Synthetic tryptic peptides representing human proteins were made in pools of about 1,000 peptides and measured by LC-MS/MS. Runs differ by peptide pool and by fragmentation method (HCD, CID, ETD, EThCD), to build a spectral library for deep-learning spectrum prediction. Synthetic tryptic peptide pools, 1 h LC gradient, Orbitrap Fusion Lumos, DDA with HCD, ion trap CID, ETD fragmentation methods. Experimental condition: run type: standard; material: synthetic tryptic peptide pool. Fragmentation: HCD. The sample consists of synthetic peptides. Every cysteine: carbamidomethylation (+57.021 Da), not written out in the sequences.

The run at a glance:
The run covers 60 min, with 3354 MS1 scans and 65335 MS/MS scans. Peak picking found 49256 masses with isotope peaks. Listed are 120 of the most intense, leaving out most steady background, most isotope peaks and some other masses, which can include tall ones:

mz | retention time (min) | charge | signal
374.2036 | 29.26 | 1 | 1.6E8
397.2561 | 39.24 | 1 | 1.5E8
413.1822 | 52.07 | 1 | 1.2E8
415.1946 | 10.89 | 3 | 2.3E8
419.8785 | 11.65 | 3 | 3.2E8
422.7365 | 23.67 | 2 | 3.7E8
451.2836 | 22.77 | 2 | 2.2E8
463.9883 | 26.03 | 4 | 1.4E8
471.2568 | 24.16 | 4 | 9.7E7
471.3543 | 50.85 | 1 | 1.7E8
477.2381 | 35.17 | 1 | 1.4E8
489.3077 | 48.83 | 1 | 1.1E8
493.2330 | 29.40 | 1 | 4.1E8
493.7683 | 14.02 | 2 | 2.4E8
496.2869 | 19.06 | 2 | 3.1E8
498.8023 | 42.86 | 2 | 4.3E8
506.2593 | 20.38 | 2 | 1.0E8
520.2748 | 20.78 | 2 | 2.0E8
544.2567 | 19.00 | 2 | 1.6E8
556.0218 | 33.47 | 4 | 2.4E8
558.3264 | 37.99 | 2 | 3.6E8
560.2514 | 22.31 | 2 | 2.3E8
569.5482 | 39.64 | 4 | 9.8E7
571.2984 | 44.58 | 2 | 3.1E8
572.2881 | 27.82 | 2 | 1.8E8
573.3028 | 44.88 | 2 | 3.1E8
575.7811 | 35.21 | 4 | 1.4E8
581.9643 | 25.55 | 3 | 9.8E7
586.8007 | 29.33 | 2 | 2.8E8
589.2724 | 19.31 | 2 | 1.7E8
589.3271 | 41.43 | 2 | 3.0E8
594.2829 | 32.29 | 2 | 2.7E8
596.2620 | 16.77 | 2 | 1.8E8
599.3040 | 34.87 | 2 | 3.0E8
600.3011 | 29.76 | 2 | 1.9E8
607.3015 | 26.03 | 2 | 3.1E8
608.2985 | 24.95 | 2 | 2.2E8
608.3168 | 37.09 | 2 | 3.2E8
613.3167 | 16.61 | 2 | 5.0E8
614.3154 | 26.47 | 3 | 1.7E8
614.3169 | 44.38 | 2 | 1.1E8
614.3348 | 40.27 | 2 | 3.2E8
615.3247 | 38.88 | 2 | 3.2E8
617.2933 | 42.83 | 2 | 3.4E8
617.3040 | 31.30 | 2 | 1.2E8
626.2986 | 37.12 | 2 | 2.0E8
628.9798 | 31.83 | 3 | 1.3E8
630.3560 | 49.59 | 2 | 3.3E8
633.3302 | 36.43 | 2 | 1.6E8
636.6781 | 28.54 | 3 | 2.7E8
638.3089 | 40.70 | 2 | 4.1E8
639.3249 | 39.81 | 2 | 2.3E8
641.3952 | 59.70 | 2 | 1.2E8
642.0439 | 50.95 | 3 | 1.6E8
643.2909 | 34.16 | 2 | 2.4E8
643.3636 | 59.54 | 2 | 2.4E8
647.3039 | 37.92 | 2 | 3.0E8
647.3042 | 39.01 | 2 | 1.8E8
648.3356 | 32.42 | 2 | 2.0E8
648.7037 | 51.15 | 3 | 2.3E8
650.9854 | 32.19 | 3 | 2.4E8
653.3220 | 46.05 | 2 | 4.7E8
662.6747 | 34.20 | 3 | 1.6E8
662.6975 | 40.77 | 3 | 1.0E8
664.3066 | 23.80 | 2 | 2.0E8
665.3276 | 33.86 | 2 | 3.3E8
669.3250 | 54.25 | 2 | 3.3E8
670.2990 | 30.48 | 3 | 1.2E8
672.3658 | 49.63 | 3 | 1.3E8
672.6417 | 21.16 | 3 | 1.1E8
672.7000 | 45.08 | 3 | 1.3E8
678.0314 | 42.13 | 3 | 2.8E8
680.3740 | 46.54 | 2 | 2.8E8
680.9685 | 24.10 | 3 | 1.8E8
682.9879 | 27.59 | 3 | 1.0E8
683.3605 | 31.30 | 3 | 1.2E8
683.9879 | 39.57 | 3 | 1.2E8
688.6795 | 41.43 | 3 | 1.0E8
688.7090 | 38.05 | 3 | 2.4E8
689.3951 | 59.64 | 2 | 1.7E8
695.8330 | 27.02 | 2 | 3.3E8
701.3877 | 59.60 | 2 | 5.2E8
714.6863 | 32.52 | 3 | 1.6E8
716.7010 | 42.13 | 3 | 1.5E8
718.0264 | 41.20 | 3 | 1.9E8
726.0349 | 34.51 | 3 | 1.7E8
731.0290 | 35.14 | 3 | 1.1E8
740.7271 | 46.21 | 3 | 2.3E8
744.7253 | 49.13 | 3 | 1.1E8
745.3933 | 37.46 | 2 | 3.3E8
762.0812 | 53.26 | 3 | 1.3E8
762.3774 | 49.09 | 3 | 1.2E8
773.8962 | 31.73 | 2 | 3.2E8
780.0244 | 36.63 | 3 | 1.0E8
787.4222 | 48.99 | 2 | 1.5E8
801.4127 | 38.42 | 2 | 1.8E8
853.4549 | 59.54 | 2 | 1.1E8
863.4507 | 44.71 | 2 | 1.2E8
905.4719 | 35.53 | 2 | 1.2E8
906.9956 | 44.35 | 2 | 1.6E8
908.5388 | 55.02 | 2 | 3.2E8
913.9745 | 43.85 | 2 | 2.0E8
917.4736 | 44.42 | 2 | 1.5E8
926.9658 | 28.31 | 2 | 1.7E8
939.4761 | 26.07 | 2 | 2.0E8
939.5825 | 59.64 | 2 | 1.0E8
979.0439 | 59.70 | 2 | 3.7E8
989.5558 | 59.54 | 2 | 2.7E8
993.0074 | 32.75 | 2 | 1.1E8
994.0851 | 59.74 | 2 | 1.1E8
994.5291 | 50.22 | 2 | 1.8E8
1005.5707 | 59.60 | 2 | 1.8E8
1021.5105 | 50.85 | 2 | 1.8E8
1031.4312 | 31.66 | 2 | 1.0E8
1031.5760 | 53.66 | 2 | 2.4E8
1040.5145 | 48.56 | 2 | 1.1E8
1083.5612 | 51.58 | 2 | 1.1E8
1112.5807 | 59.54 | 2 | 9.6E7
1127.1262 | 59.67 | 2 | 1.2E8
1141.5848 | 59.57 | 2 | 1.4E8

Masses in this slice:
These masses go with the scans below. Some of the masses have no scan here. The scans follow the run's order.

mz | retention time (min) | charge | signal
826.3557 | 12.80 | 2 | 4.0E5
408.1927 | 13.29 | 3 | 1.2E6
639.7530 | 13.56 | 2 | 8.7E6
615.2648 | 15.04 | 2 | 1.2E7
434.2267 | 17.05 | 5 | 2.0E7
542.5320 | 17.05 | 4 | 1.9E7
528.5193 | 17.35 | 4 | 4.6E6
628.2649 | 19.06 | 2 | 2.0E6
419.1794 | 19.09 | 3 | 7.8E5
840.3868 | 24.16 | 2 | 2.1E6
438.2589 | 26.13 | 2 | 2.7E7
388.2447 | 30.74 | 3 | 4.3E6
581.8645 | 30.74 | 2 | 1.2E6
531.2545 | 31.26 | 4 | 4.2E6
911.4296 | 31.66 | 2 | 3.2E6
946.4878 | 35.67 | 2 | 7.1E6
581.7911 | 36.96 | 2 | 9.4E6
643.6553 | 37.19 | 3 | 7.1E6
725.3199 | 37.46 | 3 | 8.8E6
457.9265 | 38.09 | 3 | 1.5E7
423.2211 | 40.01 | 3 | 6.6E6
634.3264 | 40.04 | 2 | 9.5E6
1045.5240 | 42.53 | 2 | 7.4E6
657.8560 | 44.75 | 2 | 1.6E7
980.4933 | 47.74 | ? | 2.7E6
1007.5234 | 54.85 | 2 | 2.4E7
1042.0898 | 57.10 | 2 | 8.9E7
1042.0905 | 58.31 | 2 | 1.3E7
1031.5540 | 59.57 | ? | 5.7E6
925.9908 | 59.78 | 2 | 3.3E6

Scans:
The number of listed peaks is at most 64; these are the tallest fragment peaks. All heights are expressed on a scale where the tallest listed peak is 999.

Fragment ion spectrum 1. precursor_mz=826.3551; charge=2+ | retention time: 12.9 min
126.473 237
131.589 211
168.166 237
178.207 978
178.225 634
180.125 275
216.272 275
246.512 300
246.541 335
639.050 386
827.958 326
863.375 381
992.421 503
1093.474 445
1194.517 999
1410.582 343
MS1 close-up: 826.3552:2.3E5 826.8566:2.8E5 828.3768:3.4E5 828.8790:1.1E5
Possible sequences: {"SGPSETTESNTAEGER": 0.90}
Fragment matches: 1194.517 = y11, 992.421 = y9, 1093.474 = y10, 863.375 = y8, 1410.582 = y13

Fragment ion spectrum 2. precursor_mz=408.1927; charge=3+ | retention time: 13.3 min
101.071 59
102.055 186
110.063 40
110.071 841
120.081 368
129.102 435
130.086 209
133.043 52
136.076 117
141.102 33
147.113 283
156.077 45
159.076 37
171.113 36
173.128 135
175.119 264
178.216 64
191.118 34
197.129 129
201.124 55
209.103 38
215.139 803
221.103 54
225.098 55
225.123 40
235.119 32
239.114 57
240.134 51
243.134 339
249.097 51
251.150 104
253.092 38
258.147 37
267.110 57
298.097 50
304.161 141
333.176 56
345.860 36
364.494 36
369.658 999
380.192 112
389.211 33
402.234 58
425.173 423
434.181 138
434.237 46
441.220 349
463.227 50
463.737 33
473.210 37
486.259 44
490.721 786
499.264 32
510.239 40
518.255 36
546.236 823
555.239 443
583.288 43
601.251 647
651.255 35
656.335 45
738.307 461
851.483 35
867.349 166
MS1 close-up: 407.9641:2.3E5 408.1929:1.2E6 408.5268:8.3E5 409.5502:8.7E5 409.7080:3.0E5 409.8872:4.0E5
Possible sequences: {"LELEHCHER": 0.99}
Fragment matches: 369.658 = y5^2, 110.071 = imm. H, 546.236 = y8-H2O^2, 215.139 = a2, 490.721 = y7^2, 601.251 = y4, 738.307 = y5, 555.239 = y8^2, 425.173 = y6-H2O^2, 441.220 = y3, 243.134 = b2, 175.119 = y1, 102.055 = imm. E, 867.349 = y6, 304.161 = y2, 434.181 = y6^2, 380.192 = internal LEH, 239.114 = internal EH-CO, 267.110 = internal EH, 133.043 = imm. C(cam), 249.097 = internal EH-H2O, 298.097 = internal HC, 225.123 = b2-H2O

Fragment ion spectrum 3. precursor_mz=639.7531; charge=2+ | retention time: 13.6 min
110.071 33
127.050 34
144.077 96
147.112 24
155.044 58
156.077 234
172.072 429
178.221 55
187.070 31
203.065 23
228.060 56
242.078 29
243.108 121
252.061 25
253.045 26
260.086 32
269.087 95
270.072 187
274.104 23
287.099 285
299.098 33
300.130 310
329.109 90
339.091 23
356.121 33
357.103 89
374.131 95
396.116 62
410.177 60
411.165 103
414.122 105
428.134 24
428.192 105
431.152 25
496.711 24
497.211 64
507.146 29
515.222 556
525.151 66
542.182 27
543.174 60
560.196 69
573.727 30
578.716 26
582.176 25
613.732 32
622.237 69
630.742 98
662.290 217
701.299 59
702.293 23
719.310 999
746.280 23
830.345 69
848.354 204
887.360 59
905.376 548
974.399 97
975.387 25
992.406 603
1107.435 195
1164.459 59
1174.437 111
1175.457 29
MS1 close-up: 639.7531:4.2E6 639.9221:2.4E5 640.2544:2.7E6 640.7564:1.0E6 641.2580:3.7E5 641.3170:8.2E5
Possible sequences: {"NGDSGEGFSQGSH": 0.99}
Fragment matches: 719.310 = y7, 992.406 = y10, 515.222 = y5, 905.376 = y9, 172.072 = b2, 300.130 = y3, 287.099 = b3, 156.077 = y1, 662.290 = y6, 848.354 = y8, 1107.435 = y11, 270.072 = b3-NH3, 243.108 = y2, 414.122 = b5-NH3, 428.192 = y4, 411.165 = y4-NH3, 630.742 = parent-H2O^2, 974.399 = y10-H2O, 144.077 = a2, 269.087 = b3-H2O, 374.131 = b4, 357.103 = b4-NH3, 560.196 = b6, 830.345 = y8-H2O, 497.211 = y5-H2O, 543.174 = b6-NH3, 410.177 = y4-H2O, 887.360 = y9-H2O, 701.299 = y7-H2O, 1164.459 = y12, 155.044 = b2-NH3, 110.071 = imm. H, 356.121 = b4-H2O, 260.086 = internal GDS, 187.070 = internal GE, 573.727 = y12-H2O^2, 242.078 = internal GDS-H2O, 542.182 = b6-H2O, 431.152 = b5, 975.387 = y10-NH3, 496.711 = y10^2, 274.104 = internal SGE, 702.293 = y7-H2O iso1, 746.280 = b8-H2O, 203.065 = internal DS

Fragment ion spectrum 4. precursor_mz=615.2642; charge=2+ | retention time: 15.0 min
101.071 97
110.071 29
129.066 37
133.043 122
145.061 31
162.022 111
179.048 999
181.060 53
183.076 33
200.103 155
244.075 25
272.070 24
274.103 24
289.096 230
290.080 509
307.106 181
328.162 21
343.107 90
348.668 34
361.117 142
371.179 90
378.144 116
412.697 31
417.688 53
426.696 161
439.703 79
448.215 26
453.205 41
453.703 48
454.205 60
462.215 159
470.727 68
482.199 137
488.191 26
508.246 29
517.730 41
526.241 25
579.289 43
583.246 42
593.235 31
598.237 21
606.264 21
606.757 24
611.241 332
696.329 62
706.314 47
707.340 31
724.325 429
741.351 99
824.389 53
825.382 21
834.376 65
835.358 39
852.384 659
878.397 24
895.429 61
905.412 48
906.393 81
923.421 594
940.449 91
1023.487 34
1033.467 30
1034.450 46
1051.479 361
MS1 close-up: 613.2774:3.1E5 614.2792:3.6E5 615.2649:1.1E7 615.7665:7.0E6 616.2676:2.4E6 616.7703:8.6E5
Possible sequences: {"SGEAHELQAQC": 0.99}
Fragment matches: 179.048 = y1, 852.384 = b8, 923.421 = b9, 290.080 = y2-NH3, 724.325 = b7, 1051.479 = b10, 611.241 = b6, 289.096 = y2-H2O, 307.106 = y2, 426.696 = b8^2, 462.215 = b9^2, 200.103 = internal QA, 361.117 = y3-NH3, 482.199 = b5, 133.043 = imm. C(cam), 378.144 = y3, 101.071 = imm. Q, 906.393 = b9-NH3, 834.376 = b8-H2O, 696.329 = a7, 895.429 = a9, 454.205 = a5, 417.688 = b8-H2O^2, 824.389 = a8, 453.703 = b9-NH3^2, 905.412 = b9-H2O, 706.314 = b7-H2O, 1034.450 = b10-NH3, 583.246 = a6, 517.730 = b10-NH3^2, 453.205 = b9-H2O^2, 835.358 = b8-NH3, 1023.487 = a10, 145.061 = b2, 593.235 = b6-H2O, 1033.467 = b10-H2O, 508.246 = internal HELQ, 110.071 = imm. H, 488.191 = y4-H2O, 526.241 = b10^2, 274.103 = b3, 606.757 = parent-H2O^2 iso1, 825.382 = a8 iso1, 606.264 = parent-H2O^2, 328.162 = internal QAQ

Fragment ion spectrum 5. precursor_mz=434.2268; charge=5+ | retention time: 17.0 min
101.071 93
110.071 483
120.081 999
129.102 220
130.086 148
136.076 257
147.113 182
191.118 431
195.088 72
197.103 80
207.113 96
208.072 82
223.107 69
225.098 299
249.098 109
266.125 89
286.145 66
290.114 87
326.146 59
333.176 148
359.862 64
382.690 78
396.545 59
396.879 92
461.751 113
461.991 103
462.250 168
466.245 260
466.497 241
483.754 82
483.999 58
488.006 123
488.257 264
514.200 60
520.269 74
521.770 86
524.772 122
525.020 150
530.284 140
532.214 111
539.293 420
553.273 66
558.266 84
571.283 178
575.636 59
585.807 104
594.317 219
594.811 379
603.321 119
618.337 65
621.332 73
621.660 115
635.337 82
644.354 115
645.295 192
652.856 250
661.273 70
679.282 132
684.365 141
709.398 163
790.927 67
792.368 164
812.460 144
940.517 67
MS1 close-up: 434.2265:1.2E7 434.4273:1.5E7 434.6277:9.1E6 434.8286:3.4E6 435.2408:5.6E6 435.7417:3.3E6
Possible sequences: {"AFSHGSYLVQHQKIHTGEK": 0.99}
Fragment matches: 120.081 = imm. F, 110.071 = imm. H, 191.118 = a2, 539.293 = y9^2, 594.811 = y10-NH3^2, 225.098 = internal SH, 136.076 = imm. Y, 652.856 = y11^2, 129.102 = y1-H2O, 594.317 = y10-H2O^2, 147.113 = y1, 571.283 = y5, 462.250 = y8-NH3^2, 709.398 = y12^2, 130.086 = y1-NH3, 333.176 = y3, 812.460 = y7, 684.365 = y6, 530.284 = y9-H2O^2, 603.321 = y10^2, 621.660 = y16^3 iso1, 101.071 = imm. Q, 266.125 = internal QH, 197.103 = internal SH-CO, 621.332 = y16^3, 195.088 = internal HG, 790.927 = y13^2, 940.517 = y8, 286.145 = y5^2, 553.273 = y5-H2O, 359.862 = y9^3, 575.636 = y15^3

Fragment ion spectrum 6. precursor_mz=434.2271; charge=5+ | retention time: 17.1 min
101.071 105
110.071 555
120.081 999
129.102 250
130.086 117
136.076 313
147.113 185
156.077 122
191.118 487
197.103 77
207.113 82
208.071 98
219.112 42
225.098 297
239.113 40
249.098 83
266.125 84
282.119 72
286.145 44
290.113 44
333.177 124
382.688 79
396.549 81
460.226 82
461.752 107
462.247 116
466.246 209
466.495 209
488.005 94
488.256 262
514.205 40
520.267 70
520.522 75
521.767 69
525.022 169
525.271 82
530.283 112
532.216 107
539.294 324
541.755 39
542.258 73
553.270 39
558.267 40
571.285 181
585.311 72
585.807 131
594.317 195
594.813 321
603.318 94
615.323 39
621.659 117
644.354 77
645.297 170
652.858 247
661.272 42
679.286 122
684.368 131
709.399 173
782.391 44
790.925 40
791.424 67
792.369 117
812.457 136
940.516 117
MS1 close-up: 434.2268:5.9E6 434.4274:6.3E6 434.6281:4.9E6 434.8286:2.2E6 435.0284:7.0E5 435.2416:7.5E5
Same precursor as scan 5 and at about the same time. The peaks in common include that scan's y6, y7, y8, y9^2, y10^2, y11^2, y12^2 and y13^2.
Possible sequences: {"AFSHGSYLVQHQKIHTGEK": 0.99}
Fragment matches: 120.081 = imm. F, 110.071 = imm. H, 191.118 = a2, 539.294 = y9^2, 594.813 = y10-NH3^2, 136.076 = imm. Y, 225.098 = internal SH, 129.102 = y1-H2O, 652.858 = y11^2, 594.317 = y10-H2O^2, 147.113 = y1, 571.285 = y5, 709.399 = y12^2, 812.457 = y7, 684.368 = y6, 333.177 = y3, 130.086 = y1-NH3, 940.516 = y8, 462.247 = y8-NH3^2, 530.283 = y9-H2O^2, 461.752 = y8-H2O^2, 101.071 = imm. Q, 603.318 = y10^2, 266.125 = internal QH, 197.103 = internal SH-CO, 282.119 = internal SHG, 791.424 = y13^2 iso1, 286.145 = y5^2, 219.112 = b2, 790.925 = y13^2, 239.113 = internal HT, 553.270 = y5-H2O

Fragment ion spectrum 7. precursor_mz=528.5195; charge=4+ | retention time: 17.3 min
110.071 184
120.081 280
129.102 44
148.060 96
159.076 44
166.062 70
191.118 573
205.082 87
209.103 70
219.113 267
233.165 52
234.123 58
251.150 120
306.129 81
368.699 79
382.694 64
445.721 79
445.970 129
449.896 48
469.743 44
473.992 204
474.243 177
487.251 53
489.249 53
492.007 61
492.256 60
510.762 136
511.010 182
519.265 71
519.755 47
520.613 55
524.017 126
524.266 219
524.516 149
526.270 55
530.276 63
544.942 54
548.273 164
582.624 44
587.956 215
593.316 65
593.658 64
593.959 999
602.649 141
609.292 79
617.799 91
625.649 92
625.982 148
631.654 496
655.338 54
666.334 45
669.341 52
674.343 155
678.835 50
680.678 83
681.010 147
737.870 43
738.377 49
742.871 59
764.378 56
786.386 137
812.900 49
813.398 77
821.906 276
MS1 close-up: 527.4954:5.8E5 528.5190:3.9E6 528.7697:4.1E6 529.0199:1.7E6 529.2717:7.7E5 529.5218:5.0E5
Possible sequences: {"AFIHASHLQEHQRIHTGE": 0.99}
Fragment matches: 593.959 = y15^3, 191.118 = a2, 631.654 = y16^3, 120.081 = imm. F, 821.906 = y14^2, 219.113 = b2, 524.266 = parent-NH3^4, 473.992 = y16^4, 110.071 = imm. H, 511.010 = y17^4 iso1, 474.243 = y16^4 iso1, 548.273 = y14^3, 674.343 = y11^2, 524.516 = parent-NH3^4 iso1, 681.010 = y17^3 iso1, 602.649 = b15^3, 786.386 = y13^2, 510.762 = y17^4, 445.970 = y15^4 iso1, 524.017 = parent-H2O^4, 251.150 = internal IH, 148.060 = y1, 617.799 = y10^2, 205.082 = y2, 680.678 = y17^3, 306.129 = y3, 445.721 = y15^4, 813.398 = y14-NH3^2, 519.265 = b13^3, 209.103 = internal HA, 382.694 = b7^2, 742.871 = y12^2, 764.378 = b7, 655.338 = b17^3, 489.249 = y8^2, 812.900 = y14-H2O^2, 449.896 = y11^3, 159.076 = internal AS

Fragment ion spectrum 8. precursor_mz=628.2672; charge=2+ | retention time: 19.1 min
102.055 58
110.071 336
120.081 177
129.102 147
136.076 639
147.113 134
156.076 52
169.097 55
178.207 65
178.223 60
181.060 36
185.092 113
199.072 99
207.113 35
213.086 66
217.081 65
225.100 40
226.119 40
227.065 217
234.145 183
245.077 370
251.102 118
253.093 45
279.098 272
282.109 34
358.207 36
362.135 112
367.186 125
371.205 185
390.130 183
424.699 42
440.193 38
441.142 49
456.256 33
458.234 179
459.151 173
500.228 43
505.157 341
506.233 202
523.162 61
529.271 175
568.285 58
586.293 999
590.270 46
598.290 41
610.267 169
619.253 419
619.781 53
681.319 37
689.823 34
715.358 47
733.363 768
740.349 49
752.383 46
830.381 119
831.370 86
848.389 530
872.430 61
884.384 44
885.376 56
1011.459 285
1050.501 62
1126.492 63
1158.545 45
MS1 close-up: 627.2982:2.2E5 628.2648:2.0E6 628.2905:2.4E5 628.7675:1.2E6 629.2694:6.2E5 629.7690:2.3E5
Possible sequences: {"EDYDFGASHSK": 0.99}
Fragment matches: 586.293 = y6, 733.363 = y7, 136.076 = imm. Y, 848.389 = y8, 619.253 = parent-H2O^2, 245.077 = b2, 505.157 = b4-H2O, 110.071 = imm. H, 1011.459 = y9, 279.098 = internal DY, 227.065 = b2-H2O, 506.233 = y9^2, 371.205 = y3, 390.130 = b3-H2O, 234.145 = y2, 458.234 = y4, 120.081 = imm. F, 529.271 = y5, 129.102 = y1-H2O, 147.113 = y1, 367.186 = y7^2, 830.381 = y8-H2O, 251.102 = internal DY-CO, 831.370 = y8-NH3, 217.081 = a2, 1126.492 = y10, 523.162 = b4, 102.055 = a1, 568.285 = y6-H2O, 715.358 = y7-H2O, 424.699 = y8^2, 225.100 = internal SH

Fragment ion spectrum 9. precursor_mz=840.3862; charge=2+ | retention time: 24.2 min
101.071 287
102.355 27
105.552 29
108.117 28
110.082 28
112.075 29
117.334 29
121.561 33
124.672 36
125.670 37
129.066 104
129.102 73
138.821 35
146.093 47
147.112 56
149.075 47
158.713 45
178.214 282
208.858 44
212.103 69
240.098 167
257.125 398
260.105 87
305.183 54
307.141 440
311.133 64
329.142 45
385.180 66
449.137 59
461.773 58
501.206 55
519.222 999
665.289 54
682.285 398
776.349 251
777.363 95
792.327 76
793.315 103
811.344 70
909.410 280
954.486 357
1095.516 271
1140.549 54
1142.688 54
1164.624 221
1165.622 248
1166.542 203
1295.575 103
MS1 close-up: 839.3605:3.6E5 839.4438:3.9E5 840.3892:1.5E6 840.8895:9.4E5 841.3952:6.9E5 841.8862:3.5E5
Possible sequences: {"GAQQEASVVQYPDCK": 0.99}
Fragment matches: 519.222 = y4, 307.141 = y2, 257.125 = b3, 682.285 = y5, 101.071 = a2, 909.410 = y7, 1095.516 = y9, 776.349 = y13^2, 1166.542 = y10, 240.098 = b3-NH3, 129.066 = b2, 793.315 = y6-NH3, 1295.575 = y11, 792.327 = y6-H2O, 129.102 = y1-H2O, 385.180 = b4, 311.133 = internal QEA-H2O, 147.112 = y1, 501.206 = y4-H2O, 329.142 = internal QEA

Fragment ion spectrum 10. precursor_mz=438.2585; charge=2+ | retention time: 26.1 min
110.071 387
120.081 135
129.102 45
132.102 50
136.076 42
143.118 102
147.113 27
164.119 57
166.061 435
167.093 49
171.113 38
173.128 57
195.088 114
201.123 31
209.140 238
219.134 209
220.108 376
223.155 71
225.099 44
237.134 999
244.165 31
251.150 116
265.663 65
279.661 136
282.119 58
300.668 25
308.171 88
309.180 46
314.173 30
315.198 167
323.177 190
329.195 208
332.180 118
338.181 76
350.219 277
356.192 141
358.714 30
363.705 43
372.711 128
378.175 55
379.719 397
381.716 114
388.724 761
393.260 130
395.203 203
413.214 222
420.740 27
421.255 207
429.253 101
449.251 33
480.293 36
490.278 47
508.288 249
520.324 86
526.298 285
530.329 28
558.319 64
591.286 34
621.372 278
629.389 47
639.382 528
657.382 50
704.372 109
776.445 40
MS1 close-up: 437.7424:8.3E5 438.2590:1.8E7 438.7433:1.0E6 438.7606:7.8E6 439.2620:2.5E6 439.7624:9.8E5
Possible sequences: {"VHLIGHSL": 0.99}
Fragment matches: 237.134 = b2, 388.724 = y7^2, 639.382 = y6, 379.719 = y7-H2O^2, 110.071 = imm. H, 526.298 = y5, 621.372 = y6-H2O, 350.219 = b3, 508.288 = y5-H2O, 209.140 = a2, 413.214 = y4, 219.134 = y2, 329.195 = b6^2, 421.255 = internal HLIG, 395.203 = y4-H2O, 356.192 = y3, 372.711 = b7^2, 251.150 = internal HL, 195.088 = internal GH, 143.118 = internal IG-CO, 429.253 = parent-H2O^2, 308.171 = internal IGH, 520.324 = b5, 338.181 = y3-H2O, 223.155 = internal HL-CO, 282.119 = internal GHS, 132.102 = y1, 657.382 = b6, 167.093 = internal GH-CO, 629.389 = a6, 225.099 = internal HS, 363.705 = b7-H2O^2, 776.445 = y7, 171.113 = internal IG, 201.123 = y2-H2O

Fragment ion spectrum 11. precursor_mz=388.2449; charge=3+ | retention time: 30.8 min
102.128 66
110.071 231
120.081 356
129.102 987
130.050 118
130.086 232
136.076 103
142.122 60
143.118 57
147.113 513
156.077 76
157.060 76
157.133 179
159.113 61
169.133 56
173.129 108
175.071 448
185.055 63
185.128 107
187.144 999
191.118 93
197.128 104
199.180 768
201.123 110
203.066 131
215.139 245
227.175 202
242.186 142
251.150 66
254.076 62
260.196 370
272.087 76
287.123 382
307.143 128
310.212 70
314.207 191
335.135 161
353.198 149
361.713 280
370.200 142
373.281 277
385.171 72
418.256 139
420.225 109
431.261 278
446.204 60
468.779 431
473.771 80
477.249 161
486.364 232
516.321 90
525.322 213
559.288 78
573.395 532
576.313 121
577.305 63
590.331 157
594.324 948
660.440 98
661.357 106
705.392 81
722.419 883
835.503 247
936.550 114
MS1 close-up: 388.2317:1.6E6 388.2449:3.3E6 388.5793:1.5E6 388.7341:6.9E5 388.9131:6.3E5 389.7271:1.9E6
Possible sequences: {"IITLKYGNLK": 0.99}
Fragment matches: 187.144 = internal IT-CO, 129.102 = y1-H2O, 594.324 = y5, 722.419 = y6, 199.180 = a2, 147.113 = y1, 468.779 = y8^2, 260.196 = y2, 361.713 = y6^2, 431.261 = y4, 835.503 = y7, 215.139 = internal IT, 130.086 = y1-NH3, 525.322 = y9^2, 227.175 = b2, 335.135 = internal YGN, 353.198 = y6-NH3^2, 242.186 = y2-H2O, 418.256 = y7^2, 936.550 = y8, 197.128 = internal IT-H2O, 136.076 = imm. Y, 516.321 = y9-H2O^2, 705.392 = y6-NH3, 310.212 = b3-H2O

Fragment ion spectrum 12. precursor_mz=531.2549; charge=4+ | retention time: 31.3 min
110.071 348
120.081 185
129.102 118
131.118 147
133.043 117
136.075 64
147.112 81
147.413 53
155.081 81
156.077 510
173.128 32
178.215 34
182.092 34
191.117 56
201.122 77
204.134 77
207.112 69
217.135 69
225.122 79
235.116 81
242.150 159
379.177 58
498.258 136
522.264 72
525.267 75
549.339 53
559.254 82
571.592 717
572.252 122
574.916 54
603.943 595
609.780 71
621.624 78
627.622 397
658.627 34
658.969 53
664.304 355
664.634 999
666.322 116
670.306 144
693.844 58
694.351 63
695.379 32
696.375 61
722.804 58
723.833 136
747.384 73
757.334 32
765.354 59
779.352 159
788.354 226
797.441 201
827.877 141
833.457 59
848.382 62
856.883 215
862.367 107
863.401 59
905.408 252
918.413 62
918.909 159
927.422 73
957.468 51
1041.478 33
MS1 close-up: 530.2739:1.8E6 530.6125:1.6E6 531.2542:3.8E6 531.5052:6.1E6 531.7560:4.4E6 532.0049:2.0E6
Possible sequences: {"IQAPHEDLTCCPQRFLH": 0.99}
Fragment matches: 571.592 = y13^3, 603.943 = y14^3, 156.077 = y1, 627.622 = y15^3, 110.071 = imm. H, 905.408 = y14^2, 788.354 = y12^2, 856.883 = y13^2, 797.441 = y6, 120.081 = imm. F, 242.150 = b2, 779.352 = y12-H2O^2, 918.909 = b15-NH3^2, 670.306 = y16^3, 723.833 = y11^2, 133.043 = imm. C(cam), 666.322 = y10^2, 559.254 = y8^2, 235.116 = internal PH, 225.122 = b2-NH3, 927.422 = b15^2, 609.780 = y9^2, 918.413 = b15-H2O^2, 957.468 = y7

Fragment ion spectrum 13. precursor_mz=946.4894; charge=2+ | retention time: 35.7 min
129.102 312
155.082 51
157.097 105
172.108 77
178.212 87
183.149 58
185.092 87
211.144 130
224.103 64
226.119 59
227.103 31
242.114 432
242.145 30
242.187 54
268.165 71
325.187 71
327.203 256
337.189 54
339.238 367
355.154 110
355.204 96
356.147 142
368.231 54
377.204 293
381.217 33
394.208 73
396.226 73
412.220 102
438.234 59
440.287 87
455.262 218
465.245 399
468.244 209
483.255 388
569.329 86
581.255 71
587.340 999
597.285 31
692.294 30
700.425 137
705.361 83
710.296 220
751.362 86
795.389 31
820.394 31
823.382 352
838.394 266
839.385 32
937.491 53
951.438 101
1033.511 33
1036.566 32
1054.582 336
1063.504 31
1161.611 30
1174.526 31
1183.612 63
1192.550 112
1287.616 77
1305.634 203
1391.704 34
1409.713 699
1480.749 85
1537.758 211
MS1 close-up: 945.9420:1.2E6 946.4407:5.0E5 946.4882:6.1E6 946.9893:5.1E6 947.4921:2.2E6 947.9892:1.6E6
Possible sequences: {"SPGLGAPEEPQEIPLKTE": 0.99}
Fragment matches: 587.340 = y5, 1409.713 = y12, 242.114 = b3, 465.245 = b6-H2O, 483.255 = b6, 339.238 = internal PLK, 1054.582 = y9, 377.204 = y3, 838.394 = b9, 710.296 = internal PEEPQE, 455.262 = a6, 1537.758 = y14, 468.244 = internal PQEI, 1305.634 = b13, 356.147 = internal PEE, 700.425 = y6, 211.144 = internal IP, 1192.550 = b12, 157.097 = a2, 412.220 = b5, 185.092 = b2, 440.287 = internal PLKT, 569.329 = y5-H2O, 1480.749 = y13, 705.361 = y12^2, 1287.616 = b13-H2O, 396.226 = internal PGLGA, 394.208 = b5-H2O, 325.187 = internal PGLG, 268.165 = internal PGL, 581.255 = internal PEEPQ, 224.103 = b3-H2O, 1183.612 = y10, 226.119 = internal PQ, 183.149 = internal IP-CO, 242.187 = internal LK, 337.189 = b4-H2O, 937.491 = parent-H2O^2, 155.082 = internal PG, 1391.704 = y12-H2O, 839.385 = b9 iso1, 1036.566 = y9-H2O, 1063.504 = b11, 1174.526 = b12-H2O, 227.103 = internal PE, 242.145 = internal LGA

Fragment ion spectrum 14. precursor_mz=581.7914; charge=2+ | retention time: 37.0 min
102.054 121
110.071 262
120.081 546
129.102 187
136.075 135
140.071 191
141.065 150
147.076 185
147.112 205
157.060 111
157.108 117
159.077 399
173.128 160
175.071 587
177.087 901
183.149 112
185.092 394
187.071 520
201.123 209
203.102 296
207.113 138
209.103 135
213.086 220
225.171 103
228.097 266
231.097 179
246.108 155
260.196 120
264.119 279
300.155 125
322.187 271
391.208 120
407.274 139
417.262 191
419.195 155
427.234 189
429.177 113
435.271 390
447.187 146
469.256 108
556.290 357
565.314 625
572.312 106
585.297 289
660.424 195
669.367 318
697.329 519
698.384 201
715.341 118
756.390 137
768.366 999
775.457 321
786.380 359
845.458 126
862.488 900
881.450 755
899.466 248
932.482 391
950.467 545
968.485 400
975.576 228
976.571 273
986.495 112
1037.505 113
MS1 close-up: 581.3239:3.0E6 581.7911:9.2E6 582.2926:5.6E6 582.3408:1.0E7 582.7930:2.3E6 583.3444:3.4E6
Possible sequences: {"ETSFIHAISSA": 0.99}
Fragment matches: 768.366 = b7-H2O, 177.087 = y2, 881.450 = b8-H2O, 175.071 = internal SS, 120.081 = imm. F, 697.329 = b6-H2O, 968.485 = b9-H2O, 159.077 = y2-H2O, 932.482 = y9, 435.271 = internal IHAI, 786.380 = b7, 203.102 = a2, 585.297 = y6, 264.119 = y3, 322.187 = internal IHA, 110.071 = imm. H, 899.466 = b8, 213.086 = b2-H2O, 201.123 = internal IS, 698.384 = y7, 147.076 = internal SS-CO, 231.097 = b2, 173.128 = internal IS-CO, 246.108 = y3-H2O, 447.187 = b4-H2O, 209.103 = internal HA, 845.458 = y8, 102.054 = a1, 715.341 = b6, 986.495 = b9, 157.060 = internal SS-H2O, 469.256 = internal FIHA

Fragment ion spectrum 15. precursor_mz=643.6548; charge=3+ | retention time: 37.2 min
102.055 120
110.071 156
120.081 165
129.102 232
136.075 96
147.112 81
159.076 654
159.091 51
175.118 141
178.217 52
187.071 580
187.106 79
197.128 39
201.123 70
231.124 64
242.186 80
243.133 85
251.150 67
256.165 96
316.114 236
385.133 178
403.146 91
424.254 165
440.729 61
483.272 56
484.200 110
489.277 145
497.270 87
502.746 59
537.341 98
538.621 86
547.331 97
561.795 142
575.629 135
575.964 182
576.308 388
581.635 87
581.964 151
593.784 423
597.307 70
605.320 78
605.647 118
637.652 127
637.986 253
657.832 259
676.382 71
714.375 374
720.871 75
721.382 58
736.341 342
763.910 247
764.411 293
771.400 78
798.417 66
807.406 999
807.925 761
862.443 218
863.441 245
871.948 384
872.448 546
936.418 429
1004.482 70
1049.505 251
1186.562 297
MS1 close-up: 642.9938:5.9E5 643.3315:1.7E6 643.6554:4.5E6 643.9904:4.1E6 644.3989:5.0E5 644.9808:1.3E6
Possible sequences: {"DAESVLKHLEACSSVQR": 0.99}
Fragment matches: 159.076 = a2, 187.071 = b2, 872.448 = y15^2 iso1, 936.418 = y8, 593.784 = y10^2, 576.308 = y5, 871.948 = y15^2, 714.375 = y12^2, 736.341 = y6, 1186.562 = y10, 764.411 = y13^2 iso1, 657.832 = y11^2, 637.986 = parent-H2O^3 iso1, 1049.505 = y9, 763.910 = y13^2, 316.114 = b3, 862.443 = b8-H2O, 385.133 = b4-H2O, 110.071 = imm. H, 581.964 = y15^3 iso1, 489.277 = y4, 561.795 = b10^2, 175.118 = y1, 637.652 = parent-H2O^3, 102.055 = imm. E, 605.647 = y16^3 iso1, 484.200 = b5-H2O, 403.146 = b4, 497.270 = b9^2, 581.635 = y15^3, 538.621 = y14^3, 243.133 = internal LE, 242.186 = internal LK, 187.106 = internal SV, 605.320 = y16^3, 597.307 = b11^2, 251.150 = internal HL, 798.417 = y14-H2O^2, 440.729 = b8^2

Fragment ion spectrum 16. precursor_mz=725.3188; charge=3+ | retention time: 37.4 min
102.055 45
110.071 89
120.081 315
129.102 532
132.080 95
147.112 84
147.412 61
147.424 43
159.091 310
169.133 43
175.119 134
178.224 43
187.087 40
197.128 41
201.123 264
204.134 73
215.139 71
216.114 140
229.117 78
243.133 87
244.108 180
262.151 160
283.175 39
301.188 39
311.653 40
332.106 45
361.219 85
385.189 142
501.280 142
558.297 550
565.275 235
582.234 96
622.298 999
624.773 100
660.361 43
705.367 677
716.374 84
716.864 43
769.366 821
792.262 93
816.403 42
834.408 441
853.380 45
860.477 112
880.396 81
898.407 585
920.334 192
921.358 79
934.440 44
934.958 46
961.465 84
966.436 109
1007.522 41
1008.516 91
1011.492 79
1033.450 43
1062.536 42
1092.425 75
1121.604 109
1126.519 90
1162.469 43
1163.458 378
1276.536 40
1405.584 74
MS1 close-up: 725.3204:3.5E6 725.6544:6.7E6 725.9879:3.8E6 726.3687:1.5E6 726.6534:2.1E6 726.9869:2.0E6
Possible sequences: {"GWKWGGCSEDIEFGGM[Oxidation]VSR": 0.99}
Fragment matches: 622.298 = y6, 769.366 = y7, 705.367 = y7-CH4SO, 898.407 = y8, 558.297 = y6-CH4SO, 834.408 = y8-CH4SO, 1163.458 = b10, 120.081 = imm. F, 159.091 = imm. W, 201.123 = internal DI-CO, 565.275 = y5, 244.108 = b2, 262.151 = y2, 501.280 = y5-CH4SO, 385.189 = y7^2, 216.114 = a2, 175.119 = y1, 582.234 = b10^2, 1126.519 = y10, 243.133 = internal IE, 361.219 = y3, 880.396 = y8-H2O, 1011.492 = y9, 229.117 = internal DI, 1405.584 = b12, 215.139 = internal IE-CO, 102.055 = imm. E, 332.106 = internal SED, 1276.536 = b11, 311.653 = y6^2

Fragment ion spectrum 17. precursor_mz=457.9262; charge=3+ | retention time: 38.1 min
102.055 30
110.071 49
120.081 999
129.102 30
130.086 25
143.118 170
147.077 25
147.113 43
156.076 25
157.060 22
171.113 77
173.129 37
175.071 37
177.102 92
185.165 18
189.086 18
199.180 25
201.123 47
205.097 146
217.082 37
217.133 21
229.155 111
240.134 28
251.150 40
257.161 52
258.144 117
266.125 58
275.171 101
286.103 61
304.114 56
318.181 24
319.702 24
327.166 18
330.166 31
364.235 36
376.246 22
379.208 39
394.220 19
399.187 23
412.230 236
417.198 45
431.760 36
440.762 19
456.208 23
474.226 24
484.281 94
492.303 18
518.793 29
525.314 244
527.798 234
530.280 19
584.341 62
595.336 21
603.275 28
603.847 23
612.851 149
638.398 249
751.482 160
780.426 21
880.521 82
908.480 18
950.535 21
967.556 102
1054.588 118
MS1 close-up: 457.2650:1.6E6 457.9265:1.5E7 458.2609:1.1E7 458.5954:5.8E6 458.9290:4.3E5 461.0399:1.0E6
Possible sequences: {"FGLSSELLLHQK": 0.99}
Fragment matches: 120.081 = imm. F, 638.398 = y5, 525.314 = y4, 412.230 = y3, 527.798 = y9^2, 143.118 = internal GL-CO, 751.482 = y6, 612.851 = y11^2, 205.097 = b2, 1054.588 = y9, 258.144 = y2-NH3, 967.556 = y8, 275.171 = y2, 484.281 = y8^2, 177.102 = a2, 880.521 = y7, 171.113 = internal GL, 584.341 = y10^2, 286.103 = internal SSE-H2O, 266.125 = internal HQ, 304.114 = internal SSE, 257.161 = y2-H2O, 110.071 = imm. H, 201.123 = internal LS, 417.198 = internal LSSE, 147.113 = y1, 251.150 = internal LH, 379.208 = internal LHQ, 217.082 = internal SE, 173.129 = internal LS-CO, 175.071 = internal SS, 431.760 = y7-H2O^2, 364.235 = internal LLH, 330.166 = internal SEL, 129.102 = y1-H2O, 102.055 = imm. E, 518.793 = y9-H2O^2, 603.275 = b6-H2O, 130.086 = y1-NH3, 147.077 = internal SS-CO, 319.702 = y5^2, 318.181 = b3, 603.847 = y11-H2O^2, 376.246 = y6^2, 157.060 = internal SS-H2O, 950.535 = y8-NH3, 394.220 = y3-H2O, 440.762 = y7^2, 189.086 = internal SE-CO

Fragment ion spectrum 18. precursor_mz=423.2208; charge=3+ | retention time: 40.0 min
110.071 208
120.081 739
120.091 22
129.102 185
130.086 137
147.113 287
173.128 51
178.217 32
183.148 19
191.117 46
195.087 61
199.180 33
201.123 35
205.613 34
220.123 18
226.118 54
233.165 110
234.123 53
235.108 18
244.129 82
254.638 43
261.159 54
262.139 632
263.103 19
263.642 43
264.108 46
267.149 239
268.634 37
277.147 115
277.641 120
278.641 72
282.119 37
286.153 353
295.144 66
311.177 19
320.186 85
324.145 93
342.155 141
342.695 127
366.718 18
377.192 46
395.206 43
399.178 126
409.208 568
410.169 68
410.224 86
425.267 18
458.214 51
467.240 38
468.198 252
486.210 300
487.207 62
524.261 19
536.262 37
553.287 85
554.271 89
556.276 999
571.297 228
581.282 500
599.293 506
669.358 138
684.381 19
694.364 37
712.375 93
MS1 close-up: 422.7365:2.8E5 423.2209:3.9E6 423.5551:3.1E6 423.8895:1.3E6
Possible sequences: {"GFHGSIIFFDK": 0.99}
Fragment matches: 556.276 = y4, 120.081 = imm. F, 262.139 = y2, 409.208 = y3, 599.293 = b6, 581.282 = b6-H2O, 486.210 = b5, 147.113 = y1, 468.198 = b5-H2O, 267.149 = internal FF-CO, 571.297 = a6, 110.071 = imm. H, 129.102 = y1-H2O, 342.155 = b3, 669.358 = y5, 130.086 = y1-NH3, 399.178 = b4, 233.165 = internal IF-CO, 324.145 = b3-H2O, 712.375 = b7, 244.129 = y2-H2O, 278.641 = y4^2, 410.169 = internal FFD, 295.144 = internal FF, 487.207 = b5 iso1, 195.087 = internal HG, 261.159 = internal IF, 173.128 = internal SI-CO, 458.214 = a5, 264.108 = internal HGS-H2O, 395.206 = internal HGSI, 282.119 = internal HGS, 694.364 = b7-H2O, 201.123 = internal SI, 263.103 = internal FD, 684.381 = a7, 235.108 = internal FD-CO

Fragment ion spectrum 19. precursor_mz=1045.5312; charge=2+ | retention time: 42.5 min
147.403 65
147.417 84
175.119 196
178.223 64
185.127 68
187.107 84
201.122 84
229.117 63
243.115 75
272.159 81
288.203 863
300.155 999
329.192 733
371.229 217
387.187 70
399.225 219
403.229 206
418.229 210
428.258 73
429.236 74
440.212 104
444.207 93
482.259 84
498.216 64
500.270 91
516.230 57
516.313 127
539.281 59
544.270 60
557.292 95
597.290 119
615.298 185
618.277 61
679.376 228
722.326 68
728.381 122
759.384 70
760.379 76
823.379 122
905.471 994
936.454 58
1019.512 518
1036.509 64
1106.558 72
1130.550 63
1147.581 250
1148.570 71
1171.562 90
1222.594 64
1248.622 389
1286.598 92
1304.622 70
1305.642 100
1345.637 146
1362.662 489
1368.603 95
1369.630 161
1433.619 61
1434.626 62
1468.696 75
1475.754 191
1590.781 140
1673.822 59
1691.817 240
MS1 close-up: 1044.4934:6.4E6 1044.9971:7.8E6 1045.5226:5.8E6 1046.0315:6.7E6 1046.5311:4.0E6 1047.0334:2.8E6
Possible sequences: {"ADIVTDLNTQNPEYLDIR": 0.90}
Fragment matches: 300.155 = b3, 905.471 = y7, 288.203 = y2, 1019.512 = y8, 1362.662 = y11, 1248.622 = y10, 1147.581 = y9, 1691.817 = y14, 679.376 = y5, 399.225 = b4, 371.229 = a4, 403.229 = y3, 175.119 = y1, 1475.754 = y12, 615.298 = b6, 1345.637 = y11-NH3, 1590.781 = y13, 516.313 = y4, 728.381 = b7, 597.290 = b6-H2O, 444.207 = internal TDLN, 500.270 = b5, 482.259 = b5-H2O, 201.122 = internal VT, 272.159 = a3, 429.236 = internal DIVT, 1148.570 = y9 iso1, 1036.509 = parent-H2O^2, 229.117 = internal DI, 1130.550 = y9-NH3, 618.277 = internal PEYLD, 1673.822 = y14-H2O

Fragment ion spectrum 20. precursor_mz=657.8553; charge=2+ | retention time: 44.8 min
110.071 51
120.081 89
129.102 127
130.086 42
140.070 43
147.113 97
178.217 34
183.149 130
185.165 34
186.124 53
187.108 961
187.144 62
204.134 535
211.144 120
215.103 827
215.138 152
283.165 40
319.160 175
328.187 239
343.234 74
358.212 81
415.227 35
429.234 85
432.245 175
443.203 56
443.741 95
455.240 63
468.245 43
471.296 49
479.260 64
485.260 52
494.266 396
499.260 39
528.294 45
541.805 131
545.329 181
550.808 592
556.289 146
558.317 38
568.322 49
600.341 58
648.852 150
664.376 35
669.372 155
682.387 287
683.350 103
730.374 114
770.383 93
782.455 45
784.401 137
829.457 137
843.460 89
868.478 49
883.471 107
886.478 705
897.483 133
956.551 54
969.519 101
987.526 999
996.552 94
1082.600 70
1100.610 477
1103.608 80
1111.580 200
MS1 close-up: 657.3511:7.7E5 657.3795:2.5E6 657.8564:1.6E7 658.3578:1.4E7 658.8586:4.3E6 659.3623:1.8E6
Possible sequences: {"DVLTGFHLLDGK": 0.99}
Fragment matches: 987.526 = y9, 187.108 = a2, 215.103 = b2, 886.478 = y8, 550.808 = y10^2, 204.134 = y2, 1100.610 = y10, 494.266 = y9^2, 682.387 = y6, 328.187 = b3, 1111.580 = b10, 545.329 = y5, 432.245 = y4, 319.160 = y3, 215.138 = internal LT, 648.852 = parent-H2O^2, 556.289 = b10^2, 829.457 = y7, 541.805 = y10-H2O^2, 129.102 = y1-H2O, 883.471 = b8, 969.519 = y9-H2O, 147.113 = y1, 443.741 = y8^2, 996.552 = b9, 770.383 = b7, 120.081 = imm. F, 429.234 = b4, 1082.600 = y10-H2O, 479.260 = internal HLLD, 455.240 = internal GFHL, 187.144 = internal LT-CO, 600.341 = y11^2, 443.203 = internal TGFH, 186.124 = y2-H2O, 485.260 = y9-H2O^2, 110.071 = imm. H, 468.245 = b5-H2O, 130.086 = y1-NH3, 415.227 = y7^2, 664.376 = y6-H2O

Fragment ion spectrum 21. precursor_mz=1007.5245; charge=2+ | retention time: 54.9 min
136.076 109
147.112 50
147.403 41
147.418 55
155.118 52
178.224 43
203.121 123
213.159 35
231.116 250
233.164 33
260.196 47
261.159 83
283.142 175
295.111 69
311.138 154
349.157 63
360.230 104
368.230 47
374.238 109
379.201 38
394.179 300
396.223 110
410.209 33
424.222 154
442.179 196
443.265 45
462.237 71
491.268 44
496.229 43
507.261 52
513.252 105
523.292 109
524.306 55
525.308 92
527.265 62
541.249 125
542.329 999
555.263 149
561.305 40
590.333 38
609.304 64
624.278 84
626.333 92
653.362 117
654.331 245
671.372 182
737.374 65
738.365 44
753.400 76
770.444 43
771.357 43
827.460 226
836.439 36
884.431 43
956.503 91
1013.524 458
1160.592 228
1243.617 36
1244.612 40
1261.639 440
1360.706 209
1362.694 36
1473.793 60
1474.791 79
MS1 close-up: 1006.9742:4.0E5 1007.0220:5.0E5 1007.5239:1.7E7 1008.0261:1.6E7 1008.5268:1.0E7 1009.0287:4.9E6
Possible sequences: {"VMYFLVTFGEGVEPANLK": 0.99}
Fragment matches: 542.329 = y5, 1013.524 = y10, 1261.639 = y12, 394.179 = b3, 231.116 = b2, 654.331 = b5, 1160.592 = y11, 827.460 = y8, 1360.706 = y13, 442.179 = internal MYF, 671.372 = y6, 283.142 = internal PAN, 311.138 = internal YF, 424.222 = internal YFL, 555.263 = internal MYFL, 541.249 = b4, 203.121 = a2, 653.362 = y6-H2O, 396.223 = internal PANL, 523.292 = internal YFLV, 136.076 = imm. Y, 374.238 = y3, 513.252 = a4, 360.230 = internal FLV, 626.333 = a5, 525.308 = y5-NH3, 956.503 = y9, 261.159 = internal FL, 1474.791 = y14 iso1, 753.400 = b6, 295.111 = internal MY, 1473.793 = y14, 507.261 = y10^2, 147.112 = y1, 260.196 = y2, 770.444 = y7, 836.439 = b7-H2O, 213.159 = internal LV, 233.164 = internal FL-CO

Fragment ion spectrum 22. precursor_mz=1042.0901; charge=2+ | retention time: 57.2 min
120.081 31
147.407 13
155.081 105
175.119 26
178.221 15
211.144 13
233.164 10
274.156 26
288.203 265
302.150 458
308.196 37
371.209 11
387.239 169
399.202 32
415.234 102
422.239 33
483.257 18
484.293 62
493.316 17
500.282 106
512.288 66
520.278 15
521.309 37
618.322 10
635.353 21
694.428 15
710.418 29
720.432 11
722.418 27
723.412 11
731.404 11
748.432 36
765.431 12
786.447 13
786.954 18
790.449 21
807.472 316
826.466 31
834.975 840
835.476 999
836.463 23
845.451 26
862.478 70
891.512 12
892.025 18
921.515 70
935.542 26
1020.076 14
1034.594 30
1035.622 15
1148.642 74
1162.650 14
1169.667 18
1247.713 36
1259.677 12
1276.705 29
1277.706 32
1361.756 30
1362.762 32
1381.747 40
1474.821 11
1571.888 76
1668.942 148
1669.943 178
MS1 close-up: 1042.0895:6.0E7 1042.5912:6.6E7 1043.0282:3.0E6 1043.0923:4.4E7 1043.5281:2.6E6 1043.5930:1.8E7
Possible sequences: {"PGFLPPLNVNLNPPIPDIR": 0.99}
Fragment matches: 835.476 = y15^2 iso1, 834.975 = y15^2, 302.150 = b3, 807.472 = y7, 288.203 = y2, 1669.943 = y15 iso1, 387.239 = a4, 1668.942 = y15, 500.282 = y4, 155.081 = b2, 415.234 = b4, 1571.888 = y14, 1148.642 = y10, 921.515 = y8, 512.288 = b5, 484.293 = a5, 308.196 = internal LPP, 521.309 = internal PPLNV, 1247.713 = y11, 422.239 = internal PPLN, 1277.706 = b12 iso1, 1362.762 = y12 iso1, 120.081 = imm. F, 826.466 = y15-NH3^2, 1034.594 = y9, 1361.756 = y12, 1276.705 = b12, 710.418 = y6, 722.418 = b7, 175.119 = y1, 935.542 = b9, 274.156 = a3, 836.463 = b8, 635.353 = internal PPLNVN, 790.449 = y7-NH3, 786.954 = y14^2 iso1, 483.257 = y4-NH3, 892.025 = y16^2 iso1, 694.428 = a7, 520.278 = internal PPIPD, 1162.650 = b11, 786.447 = y14^2, 211.144 = internal LP, 1259.677 = b12-NH3, 891.512 = y16^2, 723.412 = b7 iso1

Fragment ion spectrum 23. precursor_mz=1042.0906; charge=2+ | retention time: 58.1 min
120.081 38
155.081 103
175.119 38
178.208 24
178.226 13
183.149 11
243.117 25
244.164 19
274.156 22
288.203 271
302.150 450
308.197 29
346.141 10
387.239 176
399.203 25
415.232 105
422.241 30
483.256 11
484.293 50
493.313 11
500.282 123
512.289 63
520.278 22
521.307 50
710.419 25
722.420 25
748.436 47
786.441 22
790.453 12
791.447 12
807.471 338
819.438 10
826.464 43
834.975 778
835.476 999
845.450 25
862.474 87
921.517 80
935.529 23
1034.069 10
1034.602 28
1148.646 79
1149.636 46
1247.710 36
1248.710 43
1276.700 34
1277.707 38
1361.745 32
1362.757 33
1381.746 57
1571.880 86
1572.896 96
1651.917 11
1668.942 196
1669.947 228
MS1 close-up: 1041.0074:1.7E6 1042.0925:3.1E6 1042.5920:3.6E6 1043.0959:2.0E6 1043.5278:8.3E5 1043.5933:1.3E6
The same precursor as scan 22. The peaks in common include that scan's y9, y10, y11, y12, y14, y14^2, y15 and y15^2.
Possible sequences: {"PGFLPPLNVNLNPPIPDIR": 0.99}
Fragment matches: 835.476 = y15^2 iso1, 834.975 = y15^2, 302.150 = b3, 807.471 = y7, 288.203 = y2, 1669.947 = y15 iso1, 1668.942 = y15, 387.239 = a4, 500.282 = y4, 415.232 = b4, 155.081 = b2, 1572.896 = y14 iso1, 1571.880 = y14, 921.517 = y8, 1148.646 = y10, 512.289 = b5, 484.293 = a5, 521.307 = internal PPLNV, 1149.636 = y10 iso1, 1248.710 = a12, 826.464 = y15-NH3^2, 175.119 = y1, 1277.707 = b12 iso1, 120.081 = imm. F, 1247.710 = y11, 1276.700 = b12, 1362.757 = y12 iso1, 1361.745 = y12, 422.241 = internal PPLN, 308.197 = internal LPP, 1034.602 = y9, 722.420 = b7, 710.419 = y6, 935.529 = b9, 786.441 = y14^2, 274.156 = a3, 520.278 = internal PPIPD, 790.453 = y7-NH3, 1651.917 = y15-NH3, 483.256 = y4-NH3, 819.438 = b8-NH3

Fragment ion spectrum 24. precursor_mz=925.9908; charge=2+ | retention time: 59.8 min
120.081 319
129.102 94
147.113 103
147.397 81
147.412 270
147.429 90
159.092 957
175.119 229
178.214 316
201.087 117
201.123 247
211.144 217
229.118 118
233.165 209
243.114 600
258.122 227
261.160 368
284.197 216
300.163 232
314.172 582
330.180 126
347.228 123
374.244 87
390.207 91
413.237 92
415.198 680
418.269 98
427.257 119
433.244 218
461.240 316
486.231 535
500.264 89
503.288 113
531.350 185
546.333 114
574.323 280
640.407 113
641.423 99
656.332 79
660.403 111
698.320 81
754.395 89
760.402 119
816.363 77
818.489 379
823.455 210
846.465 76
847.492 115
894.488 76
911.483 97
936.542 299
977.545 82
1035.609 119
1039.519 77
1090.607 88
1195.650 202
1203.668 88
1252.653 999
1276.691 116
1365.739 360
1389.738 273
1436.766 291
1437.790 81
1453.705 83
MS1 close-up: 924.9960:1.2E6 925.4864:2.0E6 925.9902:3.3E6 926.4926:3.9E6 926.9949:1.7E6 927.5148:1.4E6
Possible sequences: {"DIWALGCVLYELASLK": 0.99}
Fragment matches: 1252.653 = y11, 159.092 = imm. W, 415.198 = b3, 314.172 = internal ELA, 486.231 = b4, 1365.739 = y12, 936.542 = y8, 1436.766 = y13, 201.123 = a2, 258.122 = internal WA, 823.455 = y7, 1195.650 = y10, 531.350 = y5, 347.228 = y3, 1035.609 = y9, 229.118 = b2, 660.403 = y6, 147.113 = y1, 418.269 = y4, 129.102 = y1-H2O, 1437.790 = y13 iso1, 656.332 = b6, 816.363 = b7

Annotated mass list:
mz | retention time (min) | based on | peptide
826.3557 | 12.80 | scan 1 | SGPSETTESNTAEGER
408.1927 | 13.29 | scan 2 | LELEHCHER
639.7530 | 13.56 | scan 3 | NGDSGEGFSQGSH
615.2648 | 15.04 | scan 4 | SGEAHELQAQC
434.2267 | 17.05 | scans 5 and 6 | AFSHGSYLVQHQKIHTGEK
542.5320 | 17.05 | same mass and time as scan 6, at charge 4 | AFSHGSYLVQHQKIHTGEK
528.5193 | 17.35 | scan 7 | AFIHASHLQEHQRIHTGE
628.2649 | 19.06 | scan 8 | EDYDFGASHSK
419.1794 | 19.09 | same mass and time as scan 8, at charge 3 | EDYDFGASHSK
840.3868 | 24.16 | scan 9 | GAQQEASVVQYPDCK
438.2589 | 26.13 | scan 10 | VHLIGHSL
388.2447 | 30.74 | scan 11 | IITLKYGNLK
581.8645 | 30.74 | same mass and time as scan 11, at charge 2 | IITLKYGNLK
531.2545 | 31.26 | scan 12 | IQAPHEDLTCCPQRFLH
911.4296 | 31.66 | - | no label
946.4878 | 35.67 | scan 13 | SPGLGAPEEPQEIPLKTE
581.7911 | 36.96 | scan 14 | ETSFIHAISSA
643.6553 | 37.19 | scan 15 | DAESVLKHLEACSSVQR
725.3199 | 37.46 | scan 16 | GWKWGGCSEDIEFGGM[Oxidation]VSR
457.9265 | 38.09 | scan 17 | FGLSSELLLHQK
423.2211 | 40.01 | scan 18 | GFHGSIIFFDK
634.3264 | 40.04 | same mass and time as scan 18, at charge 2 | GFHGSIIFFDK
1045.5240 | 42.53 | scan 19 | ADIVTDLNTQNPEYLDIR
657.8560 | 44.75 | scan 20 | DVLTGFHLLDGK
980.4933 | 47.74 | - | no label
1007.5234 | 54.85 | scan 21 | VMYFLVTFGEGVEPANLK
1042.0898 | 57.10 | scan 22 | PGFLPPLNVNLNPPIPDIR
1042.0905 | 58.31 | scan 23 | PGFLPPLNVNLNPPIPDIR
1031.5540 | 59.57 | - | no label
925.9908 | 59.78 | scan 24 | DIWALGCVLYELASLK